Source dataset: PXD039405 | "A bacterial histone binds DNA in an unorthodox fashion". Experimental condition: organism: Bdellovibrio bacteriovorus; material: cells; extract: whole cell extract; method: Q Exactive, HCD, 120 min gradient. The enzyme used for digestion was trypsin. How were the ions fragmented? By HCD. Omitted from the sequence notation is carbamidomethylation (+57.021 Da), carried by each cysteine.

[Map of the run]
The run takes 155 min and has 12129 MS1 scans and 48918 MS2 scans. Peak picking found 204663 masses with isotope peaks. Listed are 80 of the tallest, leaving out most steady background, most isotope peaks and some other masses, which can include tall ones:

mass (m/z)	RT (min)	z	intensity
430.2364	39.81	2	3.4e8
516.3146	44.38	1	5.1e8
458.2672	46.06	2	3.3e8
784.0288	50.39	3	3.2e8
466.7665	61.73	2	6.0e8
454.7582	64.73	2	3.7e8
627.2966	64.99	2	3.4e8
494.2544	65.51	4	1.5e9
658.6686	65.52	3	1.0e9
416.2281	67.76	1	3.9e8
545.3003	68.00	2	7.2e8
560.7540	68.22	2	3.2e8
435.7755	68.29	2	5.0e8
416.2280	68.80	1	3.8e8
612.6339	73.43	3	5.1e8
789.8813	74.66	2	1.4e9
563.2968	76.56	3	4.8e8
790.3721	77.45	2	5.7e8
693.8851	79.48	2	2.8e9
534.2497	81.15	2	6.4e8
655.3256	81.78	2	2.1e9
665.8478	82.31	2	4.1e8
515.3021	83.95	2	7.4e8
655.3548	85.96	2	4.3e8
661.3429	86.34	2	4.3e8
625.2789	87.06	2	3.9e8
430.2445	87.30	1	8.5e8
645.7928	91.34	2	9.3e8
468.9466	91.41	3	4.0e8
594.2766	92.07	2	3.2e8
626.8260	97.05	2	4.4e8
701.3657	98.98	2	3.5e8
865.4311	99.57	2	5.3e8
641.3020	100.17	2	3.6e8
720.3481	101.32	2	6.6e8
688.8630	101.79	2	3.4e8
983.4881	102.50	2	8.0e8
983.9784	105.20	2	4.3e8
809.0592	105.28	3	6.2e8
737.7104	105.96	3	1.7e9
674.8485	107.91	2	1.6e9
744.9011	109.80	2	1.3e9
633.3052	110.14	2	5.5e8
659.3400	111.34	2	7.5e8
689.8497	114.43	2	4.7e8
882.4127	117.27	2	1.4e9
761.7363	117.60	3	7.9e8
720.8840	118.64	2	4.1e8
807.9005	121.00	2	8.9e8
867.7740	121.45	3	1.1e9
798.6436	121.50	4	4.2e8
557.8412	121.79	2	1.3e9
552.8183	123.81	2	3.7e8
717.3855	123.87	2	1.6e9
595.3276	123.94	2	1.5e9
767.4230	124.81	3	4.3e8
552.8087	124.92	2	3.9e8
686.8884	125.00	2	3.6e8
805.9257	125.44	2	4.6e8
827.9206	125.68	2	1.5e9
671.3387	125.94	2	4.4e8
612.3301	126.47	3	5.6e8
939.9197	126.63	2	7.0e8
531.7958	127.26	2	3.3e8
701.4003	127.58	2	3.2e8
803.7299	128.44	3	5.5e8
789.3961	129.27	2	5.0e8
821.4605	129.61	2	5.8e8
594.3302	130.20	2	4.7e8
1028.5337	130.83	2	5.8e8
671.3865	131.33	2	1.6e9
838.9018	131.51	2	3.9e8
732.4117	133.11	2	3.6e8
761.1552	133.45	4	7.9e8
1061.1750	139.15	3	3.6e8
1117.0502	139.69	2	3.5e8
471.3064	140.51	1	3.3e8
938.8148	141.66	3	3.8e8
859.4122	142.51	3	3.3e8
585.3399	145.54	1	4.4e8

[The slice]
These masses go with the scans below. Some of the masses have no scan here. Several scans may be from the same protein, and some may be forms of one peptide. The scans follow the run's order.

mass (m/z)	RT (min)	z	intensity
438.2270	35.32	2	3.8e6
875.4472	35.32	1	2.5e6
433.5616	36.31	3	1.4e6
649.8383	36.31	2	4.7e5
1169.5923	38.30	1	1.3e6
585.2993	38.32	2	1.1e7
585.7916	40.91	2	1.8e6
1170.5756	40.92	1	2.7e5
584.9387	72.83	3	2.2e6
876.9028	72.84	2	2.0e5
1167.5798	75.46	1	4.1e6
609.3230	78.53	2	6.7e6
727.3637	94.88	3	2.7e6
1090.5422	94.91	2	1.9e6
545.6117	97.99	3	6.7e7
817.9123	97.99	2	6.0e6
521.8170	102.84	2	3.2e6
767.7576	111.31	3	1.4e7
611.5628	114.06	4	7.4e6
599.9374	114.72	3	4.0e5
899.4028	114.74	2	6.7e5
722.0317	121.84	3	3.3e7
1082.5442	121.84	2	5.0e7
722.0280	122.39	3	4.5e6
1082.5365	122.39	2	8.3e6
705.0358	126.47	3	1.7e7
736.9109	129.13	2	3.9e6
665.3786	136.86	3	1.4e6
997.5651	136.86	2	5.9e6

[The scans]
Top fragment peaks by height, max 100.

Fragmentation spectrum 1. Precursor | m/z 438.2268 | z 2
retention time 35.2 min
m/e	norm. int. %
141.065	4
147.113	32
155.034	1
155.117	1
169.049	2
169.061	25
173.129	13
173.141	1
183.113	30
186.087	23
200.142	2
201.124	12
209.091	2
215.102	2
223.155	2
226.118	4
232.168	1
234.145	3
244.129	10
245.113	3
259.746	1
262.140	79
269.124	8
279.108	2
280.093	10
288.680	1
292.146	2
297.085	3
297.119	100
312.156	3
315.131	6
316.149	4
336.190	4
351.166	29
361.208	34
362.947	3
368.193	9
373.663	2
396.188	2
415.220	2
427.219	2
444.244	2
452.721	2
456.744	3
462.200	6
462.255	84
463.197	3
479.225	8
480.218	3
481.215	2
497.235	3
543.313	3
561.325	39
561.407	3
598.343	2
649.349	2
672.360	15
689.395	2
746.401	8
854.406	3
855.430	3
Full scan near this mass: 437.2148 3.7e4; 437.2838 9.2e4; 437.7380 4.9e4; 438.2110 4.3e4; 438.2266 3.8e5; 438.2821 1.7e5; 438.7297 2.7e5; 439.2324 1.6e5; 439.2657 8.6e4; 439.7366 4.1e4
Interpretation: EGQVTVDK
P(correct): 99%
Protein: YCE I like family protein (Bd2001, Q6MLK7)
Identified fragments:
* 147.113 = y1+
* 169.061 = b2-H2O+
* 173.129 = int VT-CO
* 183.113 = int VT-H2O
* 186.087 = int GQ
* 201.124 = int VT
* 215.102 = int VD
* 244.129 = y2-H2O+
* 245.113 = y2-NH3+
* 262.140 = y2+
* 297.119 = b3-H2O+
* 315.131 = b3+
* 316.149 = int TVD
* 336.190 = y6-H2O++
* 361.208 = y3+
* 396.188 = b4-H2O+
* 415.220 = int VTVD
* 444.244 = y4-H2O+
* 462.255 = y4+
* 497.235 = b5-H2O+
* 543.313 = y5-H2O+
* 561.325 = y5+
* 672.360 = y6-NH3+
* 746.401 = y7+

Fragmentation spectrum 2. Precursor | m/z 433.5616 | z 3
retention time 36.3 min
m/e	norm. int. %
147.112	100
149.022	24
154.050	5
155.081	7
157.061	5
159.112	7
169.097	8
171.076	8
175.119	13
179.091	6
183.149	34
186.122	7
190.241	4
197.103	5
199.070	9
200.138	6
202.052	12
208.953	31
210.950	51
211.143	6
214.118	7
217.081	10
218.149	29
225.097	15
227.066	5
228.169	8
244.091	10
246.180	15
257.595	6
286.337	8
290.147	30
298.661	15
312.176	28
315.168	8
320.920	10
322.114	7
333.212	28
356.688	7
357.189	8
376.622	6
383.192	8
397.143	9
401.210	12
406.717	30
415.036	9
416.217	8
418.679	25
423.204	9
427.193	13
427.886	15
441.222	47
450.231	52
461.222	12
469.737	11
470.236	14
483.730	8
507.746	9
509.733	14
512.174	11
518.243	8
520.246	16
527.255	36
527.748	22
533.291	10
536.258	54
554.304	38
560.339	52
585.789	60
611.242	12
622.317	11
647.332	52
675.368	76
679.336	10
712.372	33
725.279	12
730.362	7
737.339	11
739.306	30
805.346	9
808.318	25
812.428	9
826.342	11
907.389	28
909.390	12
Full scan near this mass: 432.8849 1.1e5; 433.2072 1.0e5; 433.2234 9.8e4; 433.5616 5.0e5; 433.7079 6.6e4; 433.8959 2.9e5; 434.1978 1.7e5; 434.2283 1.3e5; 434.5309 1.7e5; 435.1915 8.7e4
Interpretation: KVGDSHN(deam)GGISVK
P(correct): 99%
Protein: YCE I like family protein (Bd2001, Q6MLK7)
Identified fragments:
* 147.112 = y1+
* 197.103 = int SH-CO
* 211.143 = b2-NH3+
* 225.097 = int SH
* 228.169 = b2+
* 246.180 = y2+
* 315.168 = int GGIS
* 333.212 = y3+
* 383.192 = b4-NH3+
* 397.143 = int GDSH
* 406.717 = y8++
* 418.679 = b9-NH3++
* 427.193 = b9++
* 427.886 = precursor-NH3+++
* 441.222 = y9-H2O++
* 450.231 = y9++
* 483.730 = b10++
* 507.746 = y10++
* 518.243 = b11-H2O++
* 527.255 = b11++
* 527.748 = y11-NH3++
* 536.258 = y11++
* 560.339 = y6+
* 585.789 = y12++
* 675.368 = y7+
* 812.428 = y8+

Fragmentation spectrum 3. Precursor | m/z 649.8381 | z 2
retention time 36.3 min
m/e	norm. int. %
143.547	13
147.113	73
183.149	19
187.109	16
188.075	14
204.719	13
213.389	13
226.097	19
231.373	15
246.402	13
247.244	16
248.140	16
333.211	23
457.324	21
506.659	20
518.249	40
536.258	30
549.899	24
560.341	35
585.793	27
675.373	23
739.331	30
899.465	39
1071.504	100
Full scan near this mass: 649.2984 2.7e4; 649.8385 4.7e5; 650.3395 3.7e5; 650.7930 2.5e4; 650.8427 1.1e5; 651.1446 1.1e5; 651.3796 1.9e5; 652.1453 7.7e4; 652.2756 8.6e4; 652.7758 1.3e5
Same neutral mass as scan 2, at another charge and at about the same time. Recurring here: that scan's y1+, y3+, y6+, y7+, y11++ and y12++.
Interpretation: KVGDSHN(deam)GGISVK
P(correct): 99%
Protein: YCE I like family protein (Bd2001, Q6MLK7)
Identified fragments:
* 147.113 = y1+
* 187.109 = int SV
* 333.211 = y3+
* 518.249 = b11-H2O++
* 536.258 = y11++
* 560.341 = y6+
* 585.793 = y12++
* 675.373 = y7+
* 739.331 = b7+
* 899.465 = y9+
* 1071.504 = y11+

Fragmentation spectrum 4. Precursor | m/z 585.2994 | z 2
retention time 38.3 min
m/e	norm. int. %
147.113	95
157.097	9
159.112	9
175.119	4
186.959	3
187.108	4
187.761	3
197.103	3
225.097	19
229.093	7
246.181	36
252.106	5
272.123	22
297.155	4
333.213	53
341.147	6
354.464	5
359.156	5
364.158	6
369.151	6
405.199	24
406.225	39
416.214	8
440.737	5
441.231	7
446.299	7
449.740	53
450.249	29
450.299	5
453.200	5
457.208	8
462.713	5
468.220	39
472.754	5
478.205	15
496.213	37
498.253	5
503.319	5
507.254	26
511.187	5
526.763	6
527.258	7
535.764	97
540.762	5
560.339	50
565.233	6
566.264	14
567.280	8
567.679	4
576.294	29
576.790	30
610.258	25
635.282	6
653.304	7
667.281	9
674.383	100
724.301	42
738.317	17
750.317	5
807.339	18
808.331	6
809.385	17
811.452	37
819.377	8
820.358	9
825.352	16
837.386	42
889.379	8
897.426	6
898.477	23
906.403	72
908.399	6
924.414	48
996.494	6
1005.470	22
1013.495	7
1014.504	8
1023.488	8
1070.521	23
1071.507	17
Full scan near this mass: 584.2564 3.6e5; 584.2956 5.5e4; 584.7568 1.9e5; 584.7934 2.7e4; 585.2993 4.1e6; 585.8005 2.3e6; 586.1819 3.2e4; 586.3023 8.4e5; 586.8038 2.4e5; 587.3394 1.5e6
Relative to scan 3, the neutral mass is about 129.08 Da lighter. Shared peaks include scan 3's y1+, y3+ and y6+. Shifted by that mass: scan 3's b7+ to 610.258 (b6+ here).
Interpretation: VGDSHNGGISVK
P(correct): 99%
Protein: YCE I like family protein (Bd2001, Q6MLK7)
Identified fragments:
* 147.113 = y1+
* 157.097 = b2+
* 159.112 = int SV-CO
* 187.108 = int SV
* 197.103 = int SH-CO
* 225.097 = int SH
* 229.093 = int NGG
* 246.181 = y2+
* 272.123 = b3+
* 333.213 = y3+
* 341.147 = b4-H2O+
* 359.156 = b4+
* 406.225 = y8++
* 440.737 = y9-H2O++
* 441.231 = y9-NH3++
* 446.299 = y4+
* 449.740 = y9++
* 462.713 = b10++
* 468.220 = a5+
* 478.205 = b5-H2O+
* 496.213 = b5+
* 498.253 = y10-H2O++
* 503.319 = y5+
* 507.254 = y10++
* 526.763 = y11-H2O++
* 527.258 = y11-NH3++
* 535.764 = y11++
* 560.339 = y6+
* 576.294 = precursor-H2O++
* 576.790 = precursor-NH3++
* 610.258 = b6+
* 667.281 = b7+
* 674.383 = y7+
* 724.301 = b8+
* 809.385 = a9+
* 819.377 = b9-H2O+
* 820.358 = b9-NH3+
* 837.386 = b9+
* 898.477 = y9+
* 906.403 = b10-H2O+
* 924.414 = b10+
* 1005.470 = b11-H2O+
* 1013.495 = y10+
* 1014.504 = y10+ 13C
* 1023.488 = b11+
* 1070.521 = y11+

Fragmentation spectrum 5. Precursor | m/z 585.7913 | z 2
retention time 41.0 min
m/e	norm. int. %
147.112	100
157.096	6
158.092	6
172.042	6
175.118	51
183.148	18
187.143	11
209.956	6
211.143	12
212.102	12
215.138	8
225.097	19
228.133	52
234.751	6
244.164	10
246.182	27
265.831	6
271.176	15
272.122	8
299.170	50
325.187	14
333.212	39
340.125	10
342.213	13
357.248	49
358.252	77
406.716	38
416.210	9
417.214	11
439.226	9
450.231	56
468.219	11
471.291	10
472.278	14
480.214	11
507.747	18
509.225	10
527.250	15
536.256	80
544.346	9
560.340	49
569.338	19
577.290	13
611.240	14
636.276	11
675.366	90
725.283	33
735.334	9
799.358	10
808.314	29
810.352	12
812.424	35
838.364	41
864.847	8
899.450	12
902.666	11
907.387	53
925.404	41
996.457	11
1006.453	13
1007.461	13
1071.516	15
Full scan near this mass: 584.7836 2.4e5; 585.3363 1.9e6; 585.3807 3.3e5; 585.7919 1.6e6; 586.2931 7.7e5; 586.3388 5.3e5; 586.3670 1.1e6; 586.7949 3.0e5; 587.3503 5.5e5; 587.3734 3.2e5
Compared with scan 4, this peptide measures about 0.98 Da heavier. The peaks in common include scan 4's b2+, b3+, y1+, y2+, y3+ and y6+. Moved by the same mass: scan 4's b6+ to 611.240, b8+ to 725.283, b9+ to 838.364, b10+ to 925.404, y7+ to 675.366.
Interpretation: VGDSHN(deam)GGISVK
P(correct): 99%
Protein: YCE I like family protein (Bd2001, Q6MLK7)
Identified fragments:
* 147.112 = y1+
* 157.096 = b2+
* 225.097 = int SH
* 228.133 = int GGI
* 246.182 = y2+
* 272.122 = b3+
* 333.212 = y3+
* 340.125 = int DSH
* 406.716 = y8++
* 450.231 = y9++
* 507.747 = y10++
* 527.250 = y11-H2O++
* 536.256 = y11++
* 560.340 = y6+
* 611.240 = b6+
* 675.366 = y7+
* 725.283 = b8+
* 812.424 = y8+
* 838.364 = b9+
* 899.450 = y9+
* 907.387 = b10-H2O+
* 925.404 = b10+
* 1006.453 = b11-H2O+
* 1007.461 = b11-H2O+ 13C
* 1071.516 = y11+

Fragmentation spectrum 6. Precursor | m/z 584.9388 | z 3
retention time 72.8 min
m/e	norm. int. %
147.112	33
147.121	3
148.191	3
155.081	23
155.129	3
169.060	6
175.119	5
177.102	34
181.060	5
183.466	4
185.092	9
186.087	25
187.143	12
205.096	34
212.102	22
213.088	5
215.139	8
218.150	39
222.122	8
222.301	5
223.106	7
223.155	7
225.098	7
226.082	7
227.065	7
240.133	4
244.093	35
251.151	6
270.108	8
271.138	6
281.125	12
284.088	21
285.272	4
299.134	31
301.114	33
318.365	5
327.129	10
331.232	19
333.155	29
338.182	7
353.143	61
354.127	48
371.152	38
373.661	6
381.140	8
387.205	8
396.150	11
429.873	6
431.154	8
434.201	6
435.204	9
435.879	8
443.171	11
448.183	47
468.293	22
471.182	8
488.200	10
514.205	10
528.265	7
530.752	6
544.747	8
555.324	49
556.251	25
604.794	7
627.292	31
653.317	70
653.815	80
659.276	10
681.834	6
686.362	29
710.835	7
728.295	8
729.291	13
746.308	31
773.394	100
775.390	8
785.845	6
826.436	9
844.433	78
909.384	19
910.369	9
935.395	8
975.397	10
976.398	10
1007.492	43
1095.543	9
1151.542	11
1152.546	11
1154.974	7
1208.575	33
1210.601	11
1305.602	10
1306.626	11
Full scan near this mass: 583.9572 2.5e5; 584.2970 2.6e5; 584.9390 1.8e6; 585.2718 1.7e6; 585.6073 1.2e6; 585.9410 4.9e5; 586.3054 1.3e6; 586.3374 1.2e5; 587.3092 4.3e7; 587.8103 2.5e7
Interpretation: FGQDPGGSYASMSHIAK
P(correct): 99%
Protein: Putative pyruvate, phosphate dikinase regulatory protein (Bd1093, Q6MNY2)
Identified fragments:
* 147.112 = y1+
* 155.081 = int PG
* 177.102 = a2+
* 185.092 = int DP-CO
* 186.087 = int GQ
* 205.096 = b2+
* 212.102 = int PGG
* 213.088 = int DP
* 218.150 = y2+
* 223.155 = int HI-CO
* 225.098 = int SH
* 244.093 = int QD
* 251.151 = int HI
* 270.108 = int DPG
* 299.134 = int PGGS
* 301.114 = int GQD
* 327.129 = int DPGG
* 331.232 = y3+
* 333.155 = b3+
* 338.182 = int SHI
* 387.205 = y7++
* 431.154 = b4-NH3+
* 443.171 = int SMSH
* 448.183 = b4+
* 468.293 = y4+
* 555.324 = y5+
* 604.794 = y12++
* 653.317 = y13++
* 653.815 = y13++ 13C
* 659.276 = b7+
* 686.362 = y6+
* 710.835 = y14++
* 728.295 = b8-H2O+
* 729.291 = b8-NH3+
* 746.308 = b8+
* 773.394 = y7+
* 826.436 = y8-H2O+
* 844.433 = y8+
* 909.384 = b9+
* 1007.492 = y9+
* 1151.542 = y11+
* 1152.546 = y11+ 13C
* 1208.575 = y12+
* 1305.602 = y13+

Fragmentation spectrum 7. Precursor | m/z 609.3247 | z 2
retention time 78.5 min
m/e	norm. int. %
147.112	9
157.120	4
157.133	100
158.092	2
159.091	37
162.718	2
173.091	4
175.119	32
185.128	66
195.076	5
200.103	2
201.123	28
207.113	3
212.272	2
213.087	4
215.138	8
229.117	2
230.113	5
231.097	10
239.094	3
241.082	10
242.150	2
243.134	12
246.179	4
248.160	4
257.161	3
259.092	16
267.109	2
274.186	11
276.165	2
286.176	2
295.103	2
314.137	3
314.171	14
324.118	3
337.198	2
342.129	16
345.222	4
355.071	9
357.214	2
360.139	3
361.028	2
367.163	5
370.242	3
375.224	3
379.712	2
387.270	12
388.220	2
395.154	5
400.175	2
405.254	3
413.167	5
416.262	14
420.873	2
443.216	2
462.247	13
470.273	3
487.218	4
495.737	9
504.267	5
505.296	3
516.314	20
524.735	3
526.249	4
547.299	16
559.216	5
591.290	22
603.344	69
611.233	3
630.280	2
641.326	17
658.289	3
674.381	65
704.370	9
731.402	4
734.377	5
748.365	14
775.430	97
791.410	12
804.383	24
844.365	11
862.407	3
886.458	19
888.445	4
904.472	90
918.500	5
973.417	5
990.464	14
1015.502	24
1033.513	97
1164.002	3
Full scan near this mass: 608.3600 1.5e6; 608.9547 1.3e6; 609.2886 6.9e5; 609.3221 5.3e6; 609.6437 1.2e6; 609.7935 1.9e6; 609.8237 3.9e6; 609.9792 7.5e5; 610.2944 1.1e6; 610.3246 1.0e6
Interpretation: ALEETASEIVR
P(correct): 99%
Protein: Putative pyruvate, phosphate dikinase regulatory protein (Bd1093, Q6MNY2)
Identified fragments:
* 157.133 = a2+
* 158.092 = y1-NH3+
* 173.091 = int TA
* 175.119 = y1+
* 185.128 = b2+
* 213.087 = int ET-H2O
* 215.138 = int LE-CO
* 231.097 = int ET
* 241.082 = int EE-H2O
* 243.134 = int LE
* 257.161 = y2-NH3+
* 259.092 = int EE
* 274.186 = y2+
* 286.176 = a3+
* 314.171 = b3+
* 342.129 = int EET-H2O
* 360.139 = int EET
* 370.242 = y3-NH3+
* 387.270 = y3+
* 388.220 = y7++
* 443.216 = b4+
* 516.314 = y4+
* 526.249 = b5-H2O+
* 603.344 = y5+
* 674.381 = y6+
* 775.430 = y7+
* 886.458 = y8-H2O+
* 904.472 = y8+
* 1015.502 = y9-H2O+
* 1033.513 = y9+

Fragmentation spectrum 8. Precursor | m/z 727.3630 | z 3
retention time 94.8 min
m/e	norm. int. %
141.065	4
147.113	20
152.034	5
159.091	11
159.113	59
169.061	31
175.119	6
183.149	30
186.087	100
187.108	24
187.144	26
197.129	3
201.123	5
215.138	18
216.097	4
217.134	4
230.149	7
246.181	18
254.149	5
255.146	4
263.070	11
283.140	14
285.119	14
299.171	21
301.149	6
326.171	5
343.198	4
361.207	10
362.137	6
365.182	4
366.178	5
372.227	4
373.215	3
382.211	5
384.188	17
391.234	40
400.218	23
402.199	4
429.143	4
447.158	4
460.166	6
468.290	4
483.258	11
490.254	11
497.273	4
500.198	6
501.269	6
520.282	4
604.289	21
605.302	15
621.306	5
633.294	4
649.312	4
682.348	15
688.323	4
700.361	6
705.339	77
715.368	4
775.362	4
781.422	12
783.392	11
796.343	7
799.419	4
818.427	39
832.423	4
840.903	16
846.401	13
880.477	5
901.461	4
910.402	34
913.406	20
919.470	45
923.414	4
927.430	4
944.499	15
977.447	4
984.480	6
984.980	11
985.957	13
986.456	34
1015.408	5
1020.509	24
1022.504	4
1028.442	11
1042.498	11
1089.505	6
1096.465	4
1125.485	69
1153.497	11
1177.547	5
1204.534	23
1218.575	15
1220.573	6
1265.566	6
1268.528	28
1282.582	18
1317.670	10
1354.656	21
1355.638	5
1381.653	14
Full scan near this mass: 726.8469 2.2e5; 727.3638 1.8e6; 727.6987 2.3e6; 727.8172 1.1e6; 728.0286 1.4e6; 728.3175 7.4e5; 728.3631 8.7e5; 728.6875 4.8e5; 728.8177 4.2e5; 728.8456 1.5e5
Interpretation: GQLTGGSVVVDM(ox)TTITNEDVK
P(correct): 99%
Protein: YCE I like family protein (Bd2001, Q6MLK7)
Identified fragments:
* 147.113 = y1+
* 169.061 = b2-NH3+
* 186.087 = b2+
* 216.097 = int TGG
* 246.181 = y2+
* 299.171 = b3+
* 301.149 = int GGSV
* 343.198 = y3-H2O+
* 361.207 = y3+
* 362.137 = int VDM(ox)
* 372.227 = a4+
* 382.211 = b4-H2O+
* 400.218 = b4+
* 460.166 = int TNED
* 490.254 = y4+
* 604.289 = y5+
* 682.348 = b8-H2O+
* 700.361 = b8+
* 705.339 = y6+
* 781.422 = b9-H2O+
* 818.427 = y7+
* 901.461 = y8-H2O+
* 919.470 = y8+
* 1020.509 = y9+
* 1218.575 = y11-CH4SO+
* 1265.566 = y11-NH3+
* 1282.582 = y11+
* 1381.653 = y12+

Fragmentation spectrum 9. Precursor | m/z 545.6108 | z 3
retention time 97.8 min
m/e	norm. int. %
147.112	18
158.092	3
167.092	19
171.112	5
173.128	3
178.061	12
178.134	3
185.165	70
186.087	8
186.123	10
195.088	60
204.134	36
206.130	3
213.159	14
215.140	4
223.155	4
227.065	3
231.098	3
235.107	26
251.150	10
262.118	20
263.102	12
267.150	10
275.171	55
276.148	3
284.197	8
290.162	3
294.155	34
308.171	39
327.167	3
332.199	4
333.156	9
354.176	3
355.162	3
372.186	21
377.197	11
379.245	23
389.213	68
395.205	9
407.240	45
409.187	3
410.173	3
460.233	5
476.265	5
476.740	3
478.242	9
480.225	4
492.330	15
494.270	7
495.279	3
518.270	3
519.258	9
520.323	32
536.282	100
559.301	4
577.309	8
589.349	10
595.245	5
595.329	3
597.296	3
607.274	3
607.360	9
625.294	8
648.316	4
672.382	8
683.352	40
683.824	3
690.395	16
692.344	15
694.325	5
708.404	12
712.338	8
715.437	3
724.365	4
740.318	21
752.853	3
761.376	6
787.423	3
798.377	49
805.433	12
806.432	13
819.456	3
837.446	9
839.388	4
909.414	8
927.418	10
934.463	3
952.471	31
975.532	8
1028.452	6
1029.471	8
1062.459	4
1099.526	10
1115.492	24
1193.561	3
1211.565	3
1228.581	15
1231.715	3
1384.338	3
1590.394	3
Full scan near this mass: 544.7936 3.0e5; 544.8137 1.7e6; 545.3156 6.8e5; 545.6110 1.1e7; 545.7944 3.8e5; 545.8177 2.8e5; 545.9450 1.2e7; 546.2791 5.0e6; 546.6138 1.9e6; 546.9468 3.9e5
Interpretation: LVGHLSTEDFFNAGK
P(correct): 99%
Protein: YCE I like family protein (Bd2001, Q6MLK7)
Identified fragments:
* 147.112 = y1+
* 158.092 = int NA-CO
* 167.092 = int GH-CO
* 185.165 = a2+
* 186.087 = int NA
* 186.123 = y2-H2O+
* 195.088 = int GH
* 204.134 = y2+
* 213.159 = b2+
* 223.155 = int HL-CO
* 231.098 = int TE
* 235.107 = int DF-CO
* 251.150 = int HL
* 262.118 = int FN
* 263.102 = int DF
* 275.171 = y3+
* 294.155 = int VGH
* 308.171 = int GHL
* 333.156 = int FNA
* 372.186 = y4-NH3+
* 379.245 = a4+
* 389.213 = y4+
* 395.205 = int GHLS
* 407.240 = b4+
* 409.187 = int FFN
* 410.173 = int DFF
* 476.740 = b9++
* 480.225 = int FFNA
* 492.330 = a5+
* 519.258 = y5-NH3+
* 520.323 = b5+
* 536.282 = y5+
* 589.349 = b6-H2O+
* 607.360 = b6+
* 683.352 = y6+
* 690.395 = b7-H2O+
* 708.404 = b7+
* 752.853 = y14-NH3++
* 761.376 = y14++
* 798.377 = y7+
* 837.446 = b8+
* 909.414 = y8-H2O+
* 927.418 = y8+
* 934.463 = b9-H2O+
* 952.471 = b9+
* 1115.492 = y10+
* 1211.565 = y11-NH3+
* 1228.581 = y11+
Further peaks fit a co-eluting peptide: LGLLTDVTEK (2+), giving b2+ 171.112, b3+ 284.197, y6+ 692.344, y7+ 805.433, y9+ 975.532

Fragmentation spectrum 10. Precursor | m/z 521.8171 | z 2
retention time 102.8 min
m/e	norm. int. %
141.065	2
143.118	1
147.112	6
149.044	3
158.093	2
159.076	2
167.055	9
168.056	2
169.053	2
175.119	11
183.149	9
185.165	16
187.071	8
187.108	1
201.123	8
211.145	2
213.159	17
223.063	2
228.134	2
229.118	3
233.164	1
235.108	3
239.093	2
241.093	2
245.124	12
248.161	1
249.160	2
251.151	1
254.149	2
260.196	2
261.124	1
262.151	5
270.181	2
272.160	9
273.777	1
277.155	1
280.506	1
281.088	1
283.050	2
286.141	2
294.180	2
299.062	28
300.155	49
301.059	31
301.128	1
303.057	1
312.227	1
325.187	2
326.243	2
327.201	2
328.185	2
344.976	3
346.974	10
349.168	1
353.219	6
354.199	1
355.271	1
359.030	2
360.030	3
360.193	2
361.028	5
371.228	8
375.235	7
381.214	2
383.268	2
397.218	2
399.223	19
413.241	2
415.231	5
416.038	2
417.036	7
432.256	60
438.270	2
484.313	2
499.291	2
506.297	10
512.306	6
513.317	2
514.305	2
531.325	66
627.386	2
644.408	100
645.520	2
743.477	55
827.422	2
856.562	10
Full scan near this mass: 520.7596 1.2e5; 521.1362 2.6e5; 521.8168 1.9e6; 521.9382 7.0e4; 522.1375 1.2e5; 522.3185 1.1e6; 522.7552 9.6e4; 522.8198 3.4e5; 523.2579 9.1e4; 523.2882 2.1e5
Interpretation: ADIVLVGISR
P(correct): 99%
Protein: Putative pyruvate, phosphate dikinase regulatory protein (Bd1093, Q6MNY2)
Identified fragments:
* 158.093 = y1-NH3+
* 159.076 = a2+
* 175.119 = y1+
* 185.165 = int IV-CO
* 187.071 = b2+
* 201.123 = int IS
* 213.159 = int IV
* 229.118 = int DI
* 245.124 = y2-NH3+
* 262.151 = y2+
* 270.181 = int LVG
* 272.160 = a3+
* 300.155 = b3+
* 312.227 = int VLV
* 326.243 = int IVL
* 328.185 = int DIV
* 371.228 = a4+
* 375.235 = y3+
* 381.214 = b4-H2O+
* 383.268 = int LVGI
* 399.223 = b4+
* 415.231 = y4-NH3+
* 432.256 = y4+
* 484.313 = a5+
* 512.306 = b5+
* 513.317 = y5-H2O+
* 531.325 = y5+
* 627.386 = y6-NH3+
* 644.408 = y6+
* 743.477 = y7+
* 856.562 = y8+

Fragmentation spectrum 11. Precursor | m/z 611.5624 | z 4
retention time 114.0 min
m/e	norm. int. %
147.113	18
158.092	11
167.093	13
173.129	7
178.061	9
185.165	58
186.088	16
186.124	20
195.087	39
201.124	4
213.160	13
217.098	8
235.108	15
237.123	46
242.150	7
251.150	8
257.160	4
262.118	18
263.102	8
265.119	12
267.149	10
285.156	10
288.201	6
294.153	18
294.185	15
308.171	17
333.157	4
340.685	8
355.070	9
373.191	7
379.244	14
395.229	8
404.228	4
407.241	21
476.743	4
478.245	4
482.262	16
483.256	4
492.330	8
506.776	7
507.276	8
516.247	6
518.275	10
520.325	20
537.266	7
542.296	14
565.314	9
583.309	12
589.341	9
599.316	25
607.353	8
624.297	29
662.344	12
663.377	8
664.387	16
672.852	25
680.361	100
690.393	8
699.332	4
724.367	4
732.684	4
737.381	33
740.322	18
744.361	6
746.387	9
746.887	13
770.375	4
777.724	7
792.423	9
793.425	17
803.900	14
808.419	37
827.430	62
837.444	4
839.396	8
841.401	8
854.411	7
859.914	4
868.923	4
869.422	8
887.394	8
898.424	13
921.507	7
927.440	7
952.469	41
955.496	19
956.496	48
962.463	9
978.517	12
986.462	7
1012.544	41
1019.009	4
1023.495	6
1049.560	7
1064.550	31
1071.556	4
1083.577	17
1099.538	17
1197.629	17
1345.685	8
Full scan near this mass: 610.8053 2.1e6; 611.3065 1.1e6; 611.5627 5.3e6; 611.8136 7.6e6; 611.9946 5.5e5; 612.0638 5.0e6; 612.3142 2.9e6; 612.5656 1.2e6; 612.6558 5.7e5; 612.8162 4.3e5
Relative to scan 9, this peptide measures about 808.41 Da heavier. Shared peaks include that scan's b2+, b4+, b5+, b6+, b8+, b9+, b9++ and y1+. Moved by the same mass: that scan's y2+ to 1012.544 (y9+ here), y3+ to 1083.577 (y10+ here), y4+ to 1197.629 (y11+ here).
Interpretation: LVGHLSTEDFFNAGKFPTSTFK
P(correct): 99%
Protein: YCE I like family protein (Bd2001, Q6MLK7)
Identified fragments:
* 147.113 = y1+
* 158.092 = int NA-CO
* 167.093 = int GH-CO
* 173.129 = int LS-CO
* 185.165 = a2+
* 186.088 = int NA
* 186.124 = int GK
* 195.087 = int GH
* 201.124 = int LS
* 213.160 = b2+
* 235.108 = int DF-CO
* 251.150 = int HL
* 257.160 = int AGK
* 262.118 = int FN
* 263.102 = int DF
* 294.185 = y2+
* 308.171 = int GHL
* 333.157 = int FNA
* 340.685 = y6++
* 379.244 = a4+
* 395.229 = y3+
* 404.228 = int AGKF
* 407.241 = b4+
* 476.743 = b9++
* 482.262 = y4+
* 492.330 = a5+
* 506.776 = y9++
* 507.276 = y9++ 13C
* 520.325 = b5+
* 542.296 = y10++
* 583.309 = y5+
* 589.341 = b6-H2O+
* 599.316 = y11++
* 607.353 = b6+
* 662.344 = y6-H2O+
* 672.852 = y12++
* 680.361 = y6+
* 690.393 = b7-H2O+
* 737.381 = y13-H2O++
* 744.361 = y20+++
* 746.387 = y13++
* 746.887 = y13++ 13C
* 803.900 = y14++
* 827.430 = y7+
* 837.444 = b8+
* 859.914 = y15-NH3++
* 952.469 = b9+
* 962.463 = y17++
* 1012.544 = y9+
* 1019.009 = y18++
* 1083.577 = y10+
* 1099.538 = b10+
* 1197.629 = y11+

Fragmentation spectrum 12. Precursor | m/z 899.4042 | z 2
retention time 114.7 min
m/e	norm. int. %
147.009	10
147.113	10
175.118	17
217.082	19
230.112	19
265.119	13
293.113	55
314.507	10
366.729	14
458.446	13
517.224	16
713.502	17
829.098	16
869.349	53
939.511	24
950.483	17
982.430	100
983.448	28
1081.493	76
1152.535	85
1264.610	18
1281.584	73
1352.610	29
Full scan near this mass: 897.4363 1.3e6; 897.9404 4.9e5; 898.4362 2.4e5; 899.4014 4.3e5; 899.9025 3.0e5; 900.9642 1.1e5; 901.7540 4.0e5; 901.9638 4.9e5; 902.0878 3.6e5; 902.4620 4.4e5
Interpretation: TDTQAEAVIEECFER
P(correct): 99%
Protein: Putative pyruvate, phosphate dikinase regulatory protein (Bd1093, Q6MNY2)
Identified fragments:
* 175.118 = y1+
* 217.082 = b2+
* 230.112 = int TQ
* 517.224 = b5+
* 869.349 = y6+
* 982.430 = y7+
* 1081.493 = y8+
* 1152.535 = y9+
* 1281.584 = y10+
* 1352.610 = y11+

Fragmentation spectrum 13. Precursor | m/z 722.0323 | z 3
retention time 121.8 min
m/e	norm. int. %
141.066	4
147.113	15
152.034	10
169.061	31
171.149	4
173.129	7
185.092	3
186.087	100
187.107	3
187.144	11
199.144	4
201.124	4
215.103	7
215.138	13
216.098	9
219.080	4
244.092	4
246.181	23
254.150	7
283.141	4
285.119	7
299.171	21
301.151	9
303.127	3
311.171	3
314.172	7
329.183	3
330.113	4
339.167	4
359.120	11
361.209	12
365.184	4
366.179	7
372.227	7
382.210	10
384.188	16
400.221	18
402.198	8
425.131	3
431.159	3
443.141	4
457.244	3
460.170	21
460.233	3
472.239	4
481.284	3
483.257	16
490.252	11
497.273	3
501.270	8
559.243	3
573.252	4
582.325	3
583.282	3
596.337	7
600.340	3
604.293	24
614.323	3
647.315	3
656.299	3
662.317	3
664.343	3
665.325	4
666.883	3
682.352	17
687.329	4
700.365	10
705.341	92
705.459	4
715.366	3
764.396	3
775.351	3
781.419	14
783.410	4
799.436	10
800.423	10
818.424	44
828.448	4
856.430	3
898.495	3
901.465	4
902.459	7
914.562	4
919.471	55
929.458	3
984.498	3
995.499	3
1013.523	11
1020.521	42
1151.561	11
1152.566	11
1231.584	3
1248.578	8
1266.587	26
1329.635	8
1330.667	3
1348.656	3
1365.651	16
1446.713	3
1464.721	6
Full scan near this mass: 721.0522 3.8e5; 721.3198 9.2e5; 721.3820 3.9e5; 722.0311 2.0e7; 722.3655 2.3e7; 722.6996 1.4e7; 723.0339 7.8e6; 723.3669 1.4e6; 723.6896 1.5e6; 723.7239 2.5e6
Relative to scan 8, the neutral mass is about 15.99 Da lighter. The peaks in common include scan 8's y2+, y3+, y4+, y5+, y6+, y7+, y8+ and y9+. Moved by the same mass: scan 8's y11+ to 1266.587, y12+ to 1365.651.
Interpretation: GQLTGGSVVVDMTTITNEDVK
P(correct): 99%
Protein: YCE I like family protein (Bd2001, Q6MLK7)
Identified fragments:
* 147.113 = y1+
* 169.061 = b2-NH3+
* 171.149 = int VV-CO
* 186.087 = b2+
* 187.107 = int SV
* 187.144 = int LT-CO
* 199.144 = int VV
* 215.103 = int VD
* 215.138 = int LT
* 216.098 = int TN
* 244.092 = int NE
* 246.181 = y2+
* 299.171 = b3+
* 301.151 = int GGSV
* 311.171 = int ITN-H2O
* 314.172 = int VVD
* 329.183 = int ITN
* 359.120 = int NED
* 361.209 = y3+
* 372.227 = a4+
* 382.210 = b4-H2O+
* 400.221 = b4+
* 457.244 = b5+
* 460.170 = int TNED
* 460.233 = y8++
* 472.239 = y4-H2O+
* 490.252 = y4+
* 583.282 = b7-H2O+
* 604.293 = y5+
* 682.352 = b8-H2O+
* 687.329 = y6-H2O+
* 700.365 = b8+
* 705.341 = y6+
* 781.419 = b9-H2O+
* 799.436 = b9+
* 800.423 = y7-H2O+
* 818.424 = y7+
* 898.495 = b10+
* 901.465 = y8-H2O+
* 919.471 = y8+
* 1013.523 = b11+
* 1020.521 = y9+
* 1151.561 = y10+
* 1152.566 = y10+ 13C
* 1248.578 = y11-H2O+
* 1266.587 = y11+
* 1329.635 = b14-NH3+
* 1365.651 = y12+
* 1446.713 = y13-H2O+
* 1464.721 = y13+

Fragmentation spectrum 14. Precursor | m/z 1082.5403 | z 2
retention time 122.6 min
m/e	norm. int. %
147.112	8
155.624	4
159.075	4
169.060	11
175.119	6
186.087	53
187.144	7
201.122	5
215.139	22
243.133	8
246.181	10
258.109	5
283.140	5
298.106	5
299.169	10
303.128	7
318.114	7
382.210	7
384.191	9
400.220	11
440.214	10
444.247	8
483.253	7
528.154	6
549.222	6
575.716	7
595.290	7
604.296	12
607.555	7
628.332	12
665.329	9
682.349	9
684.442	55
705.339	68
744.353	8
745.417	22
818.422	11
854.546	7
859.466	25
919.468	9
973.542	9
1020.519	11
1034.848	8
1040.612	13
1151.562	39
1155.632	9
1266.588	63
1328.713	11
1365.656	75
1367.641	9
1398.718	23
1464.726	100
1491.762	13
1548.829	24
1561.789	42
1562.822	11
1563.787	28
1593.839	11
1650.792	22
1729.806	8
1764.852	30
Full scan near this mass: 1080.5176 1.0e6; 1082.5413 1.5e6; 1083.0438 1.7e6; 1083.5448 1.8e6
The same neutral mass as scan 13, at another charge. Shared peaks include that scan's y6+, y7+, y8+, y9+, y10+, y11+, y12+ and y13+.
Interpretation: GQLTGGSVVVDMTTITNEDVK
P(correct): 99%
Protein: YCE I like family protein (Bd2001, Q6MLK7)
Identified fragments:
* 147.112 = y1+
* 159.075 = int TG
* 169.060 = b2-NH3+
* 186.087 = b2+
* 187.144 = int LT-CO
* 215.139 = int LT
* 246.181 = y2+
* 299.169 = b3+
* 303.128 = int TGGS
* 382.210 = b4-H2O+
* 400.220 = b4+
* 440.214 = b5-NH3+
* 604.296 = y5+
* 682.349 = b8-H2O+
* 705.339 = y6+
* 818.422 = y7+
* 919.468 = y8+
* 1020.519 = y9+
* 1151.562 = y10+
* 1266.588 = y11+
* 1365.656 = y12+
* 1464.726 = y13+
* 1563.787 = y14+
* 1764.852 = y17+

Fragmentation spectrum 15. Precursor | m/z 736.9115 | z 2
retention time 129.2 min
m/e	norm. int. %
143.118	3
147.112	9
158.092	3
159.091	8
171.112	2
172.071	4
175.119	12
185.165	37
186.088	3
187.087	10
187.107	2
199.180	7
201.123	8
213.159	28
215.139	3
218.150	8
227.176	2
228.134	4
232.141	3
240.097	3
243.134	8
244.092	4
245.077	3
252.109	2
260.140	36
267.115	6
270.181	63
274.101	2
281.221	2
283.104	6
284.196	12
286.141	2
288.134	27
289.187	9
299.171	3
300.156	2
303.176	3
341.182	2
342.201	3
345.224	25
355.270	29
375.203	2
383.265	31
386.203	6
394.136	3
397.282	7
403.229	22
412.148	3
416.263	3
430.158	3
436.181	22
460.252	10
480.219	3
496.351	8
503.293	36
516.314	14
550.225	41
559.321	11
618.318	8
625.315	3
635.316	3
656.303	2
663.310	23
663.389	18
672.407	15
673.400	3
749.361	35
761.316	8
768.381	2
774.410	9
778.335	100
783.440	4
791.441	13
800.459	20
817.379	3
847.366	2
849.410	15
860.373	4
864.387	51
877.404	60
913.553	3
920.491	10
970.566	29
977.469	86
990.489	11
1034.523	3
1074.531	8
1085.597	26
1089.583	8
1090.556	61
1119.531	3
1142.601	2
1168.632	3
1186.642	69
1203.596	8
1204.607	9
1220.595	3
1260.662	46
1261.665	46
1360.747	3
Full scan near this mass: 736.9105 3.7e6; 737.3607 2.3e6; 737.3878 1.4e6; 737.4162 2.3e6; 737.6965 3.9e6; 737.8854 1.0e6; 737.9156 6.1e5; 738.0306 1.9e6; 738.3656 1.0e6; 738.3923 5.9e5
Interpretation: IVGLIIDMDSLQR
P(correct): 99%
Protein: Putative pyruvate, phosphate dikinase regulatory protein (Bd1093, Q6MNY2)
Identified fragments:
* 158.092 = y1-NH3+
* 175.119 = y1+
* 185.165 = a2+
* 213.159 = b2+
* 270.181 = b3+
* 284.196 = int GLI
* 303.176 = y2+
* 342.201 = int IID
* 355.270 = a4+
* 383.265 = b4+
* 397.282 = int GLII
* 416.263 = y3+
* 496.351 = b5+
* 503.293 = y4+
* 618.318 = y5+
* 749.361 = y6+
* 847.366 = y7-NH3+
* 864.387 = y7+
* 977.469 = y8+
* 1090.556 = y9+
* 1260.662 = y11+
* 1261.665 = y11+ 13C

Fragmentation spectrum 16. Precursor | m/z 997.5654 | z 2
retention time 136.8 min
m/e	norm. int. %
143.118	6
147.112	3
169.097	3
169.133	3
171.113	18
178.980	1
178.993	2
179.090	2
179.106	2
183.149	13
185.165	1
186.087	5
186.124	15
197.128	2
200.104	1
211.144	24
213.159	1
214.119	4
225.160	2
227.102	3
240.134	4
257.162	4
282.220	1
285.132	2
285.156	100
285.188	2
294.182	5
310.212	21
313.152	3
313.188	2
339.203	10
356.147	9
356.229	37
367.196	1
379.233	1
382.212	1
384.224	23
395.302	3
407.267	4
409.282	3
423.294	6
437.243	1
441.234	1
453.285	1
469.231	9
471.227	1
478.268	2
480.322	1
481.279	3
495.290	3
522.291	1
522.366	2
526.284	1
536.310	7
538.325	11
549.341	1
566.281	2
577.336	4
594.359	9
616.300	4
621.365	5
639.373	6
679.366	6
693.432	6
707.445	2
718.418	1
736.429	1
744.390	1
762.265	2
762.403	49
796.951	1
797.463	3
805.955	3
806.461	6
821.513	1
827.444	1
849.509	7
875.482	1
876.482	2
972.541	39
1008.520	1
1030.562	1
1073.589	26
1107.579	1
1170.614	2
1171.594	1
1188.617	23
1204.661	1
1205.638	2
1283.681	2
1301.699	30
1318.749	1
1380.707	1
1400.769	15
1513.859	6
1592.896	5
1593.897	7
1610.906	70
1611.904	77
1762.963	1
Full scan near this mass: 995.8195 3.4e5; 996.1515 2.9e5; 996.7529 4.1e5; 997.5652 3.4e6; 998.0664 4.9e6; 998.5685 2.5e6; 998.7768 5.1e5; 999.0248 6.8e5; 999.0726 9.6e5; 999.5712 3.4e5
Interpretation: VANVPLVLDTPLPEELFK
P(correct): 99%
Protein: Putative pyruvate, phosphate dikinase regulatory protein (Bd1093, Q6MNY2)
Identified fragments:
* 143.118 = a2+
* 147.112 = y1+
* 169.133 = int VP-CO
* 171.113 = b2+
* 183.149 = int PL-CO
* 185.165 = int LV-CO
* 186.087 = int AN
* 186.124 = int NV-CO
* 197.128 = int VP
* 211.144 = int PL
* 213.159 = int LV
* 214.119 = int NV
* 227.102 = int PE
* 257.162 = a3+
* 285.156 = b3+
* 294.182 = y2+
* 310.212 = int VPL
* 356.147 = int PEE
* 356.229 = a4+
* 367.196 = b4-NH3+
* 382.212 = int ANVP
* 384.224 = b4+
* 407.267 = y3+
* 409.282 = int VPLV
* 423.294 = int PLVL
* 437.243 = int PLPE
* 453.285 = a5+
* 469.231 = int LPEE
* 481.279 = b5+
* 536.310 = y4+
* 538.325 = int PLVLD
* 566.281 = int PLPEE
* 577.336 = b6-NH3+
* 594.359 = b6+
* 616.300 = int PEELF
* 639.373 = int PLVLDT
* 679.366 = int PLPEEL
* 693.432 = b7+
* 744.390 = y6-H2O+
* 762.403 = y6+
* 796.951 = y14-H2O++
* 805.955 = y14++
* 806.461 = y14++ 13C
* 875.482 = y7+
* 972.541 = y8+
* 1073.589 = y9+
* 1170.614 = y10-H2O+
* 1171.594 = y10-NH3+
* 1188.617 = y10+
* 1283.681 = y11-H2O+
* 1301.699 = y11+
* 1400.769 = y12+
* 1513.859 = y13+
* 1592.896 = y14-H2O+
* 1593.897 = y14-H2O+ 13C
* 1610.906 = y14+
* 1611.904 = y14+ 13C

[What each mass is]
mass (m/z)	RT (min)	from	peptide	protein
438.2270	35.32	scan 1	EGQVTVDK	YCE I like family protein (Q6MLK7)
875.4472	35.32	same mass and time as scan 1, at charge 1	EGQVTVDK	YCE I like family protein (Q6MLK7)
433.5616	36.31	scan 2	KVGDSHN(deam)GGISVK	YCE I like family protein (Q6MLK7)
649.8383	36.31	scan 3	KVGDSHN(deam)GGISVK	YCE I like family protein (Q6MLK7)
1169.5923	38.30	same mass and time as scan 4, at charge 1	VGDSHNGGISVK	YCE I like family protein (Q6MLK7)
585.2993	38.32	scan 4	VGDSHNGGISVK	YCE I like family protein (Q6MLK7)
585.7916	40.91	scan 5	VGDSHN(deam)GGISVK	YCE I like family protein (Q6MLK7)
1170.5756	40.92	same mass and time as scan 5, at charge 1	VGDSHN(deam)GGISVK	YCE I like family protein (Q6MLK7)
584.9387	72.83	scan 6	FGQDPGGSYASMSHIAK	Bd1093
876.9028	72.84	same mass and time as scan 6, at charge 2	FGQDPGGSYASMSHIAK	Bd1093
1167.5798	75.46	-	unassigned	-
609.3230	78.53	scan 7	ALEETASEIVR	Bd1093
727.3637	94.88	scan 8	GQLTGGSVVVDM(ox)TTITNEDVK	YCE I like family protein (Q6MLK7)
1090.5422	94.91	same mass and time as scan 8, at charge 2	GQLTGGSVVVDM(ox)TTITNEDVK	YCE I like family protein (Q6MLK7)
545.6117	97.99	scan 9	LVGHLSTEDFFNAGK	YCE I like family protein (Q6MLK7)
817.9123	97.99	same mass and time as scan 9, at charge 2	LVGHLSTEDFFNAGK	YCE I like family protein (Q6MLK7)
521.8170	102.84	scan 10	ADIVLVGISR	Bd1093
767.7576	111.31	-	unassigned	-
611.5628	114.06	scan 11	LVGHLSTEDFFNAGKFPTSTFK	YCE I like family protein (Q6MLK7)
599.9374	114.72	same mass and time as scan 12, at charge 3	TDTQAEAVIEECFER	Bd1093
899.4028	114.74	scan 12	TDTQAEAVIEECFER	Bd1093
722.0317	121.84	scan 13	GQLTGGSVVVDMTTITNEDVK	YCE I like family protein (Q6MLK7)
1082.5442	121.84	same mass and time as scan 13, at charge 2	GQLTGGSVVVDMTTITNEDVK	YCE I like family protein (Q6MLK7)
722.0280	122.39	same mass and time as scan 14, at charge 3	GQLTGGSVVVDMTTITNEDVK	YCE I like family protein (Q6MLK7)
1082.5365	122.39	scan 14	GQLTGGSVVVDMTTITNEDVK	YCE I like family protein (Q6MLK7)
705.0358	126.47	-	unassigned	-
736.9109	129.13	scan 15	IVGLIIDMDSLQR	Bd1093
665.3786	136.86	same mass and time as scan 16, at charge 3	VANVPLVLDTPLPEELFK	Bd1093
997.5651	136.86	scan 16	VANVPLVLDTPLPEELFK	Bd1093

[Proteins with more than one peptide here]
- Scans 1, 2, 3, 4, 5, 8, 9, 11, 13 and 14: 6 peptides of YCE I like family protein (Bd2001, Q6MLK7). These scans cover residues 39-80 and 88-109 of its 196 residues.
- Scans 6, 7, 10, 12, 15 and 16: 6 peptides of Putative pyruvate, phosphate dikinase regulatory protein (Bd1093, Q6MNY2). These scans cover residues 47-61, 147-156, 173-190, 196-208, 217-233 and 257-267 of its 281 residues.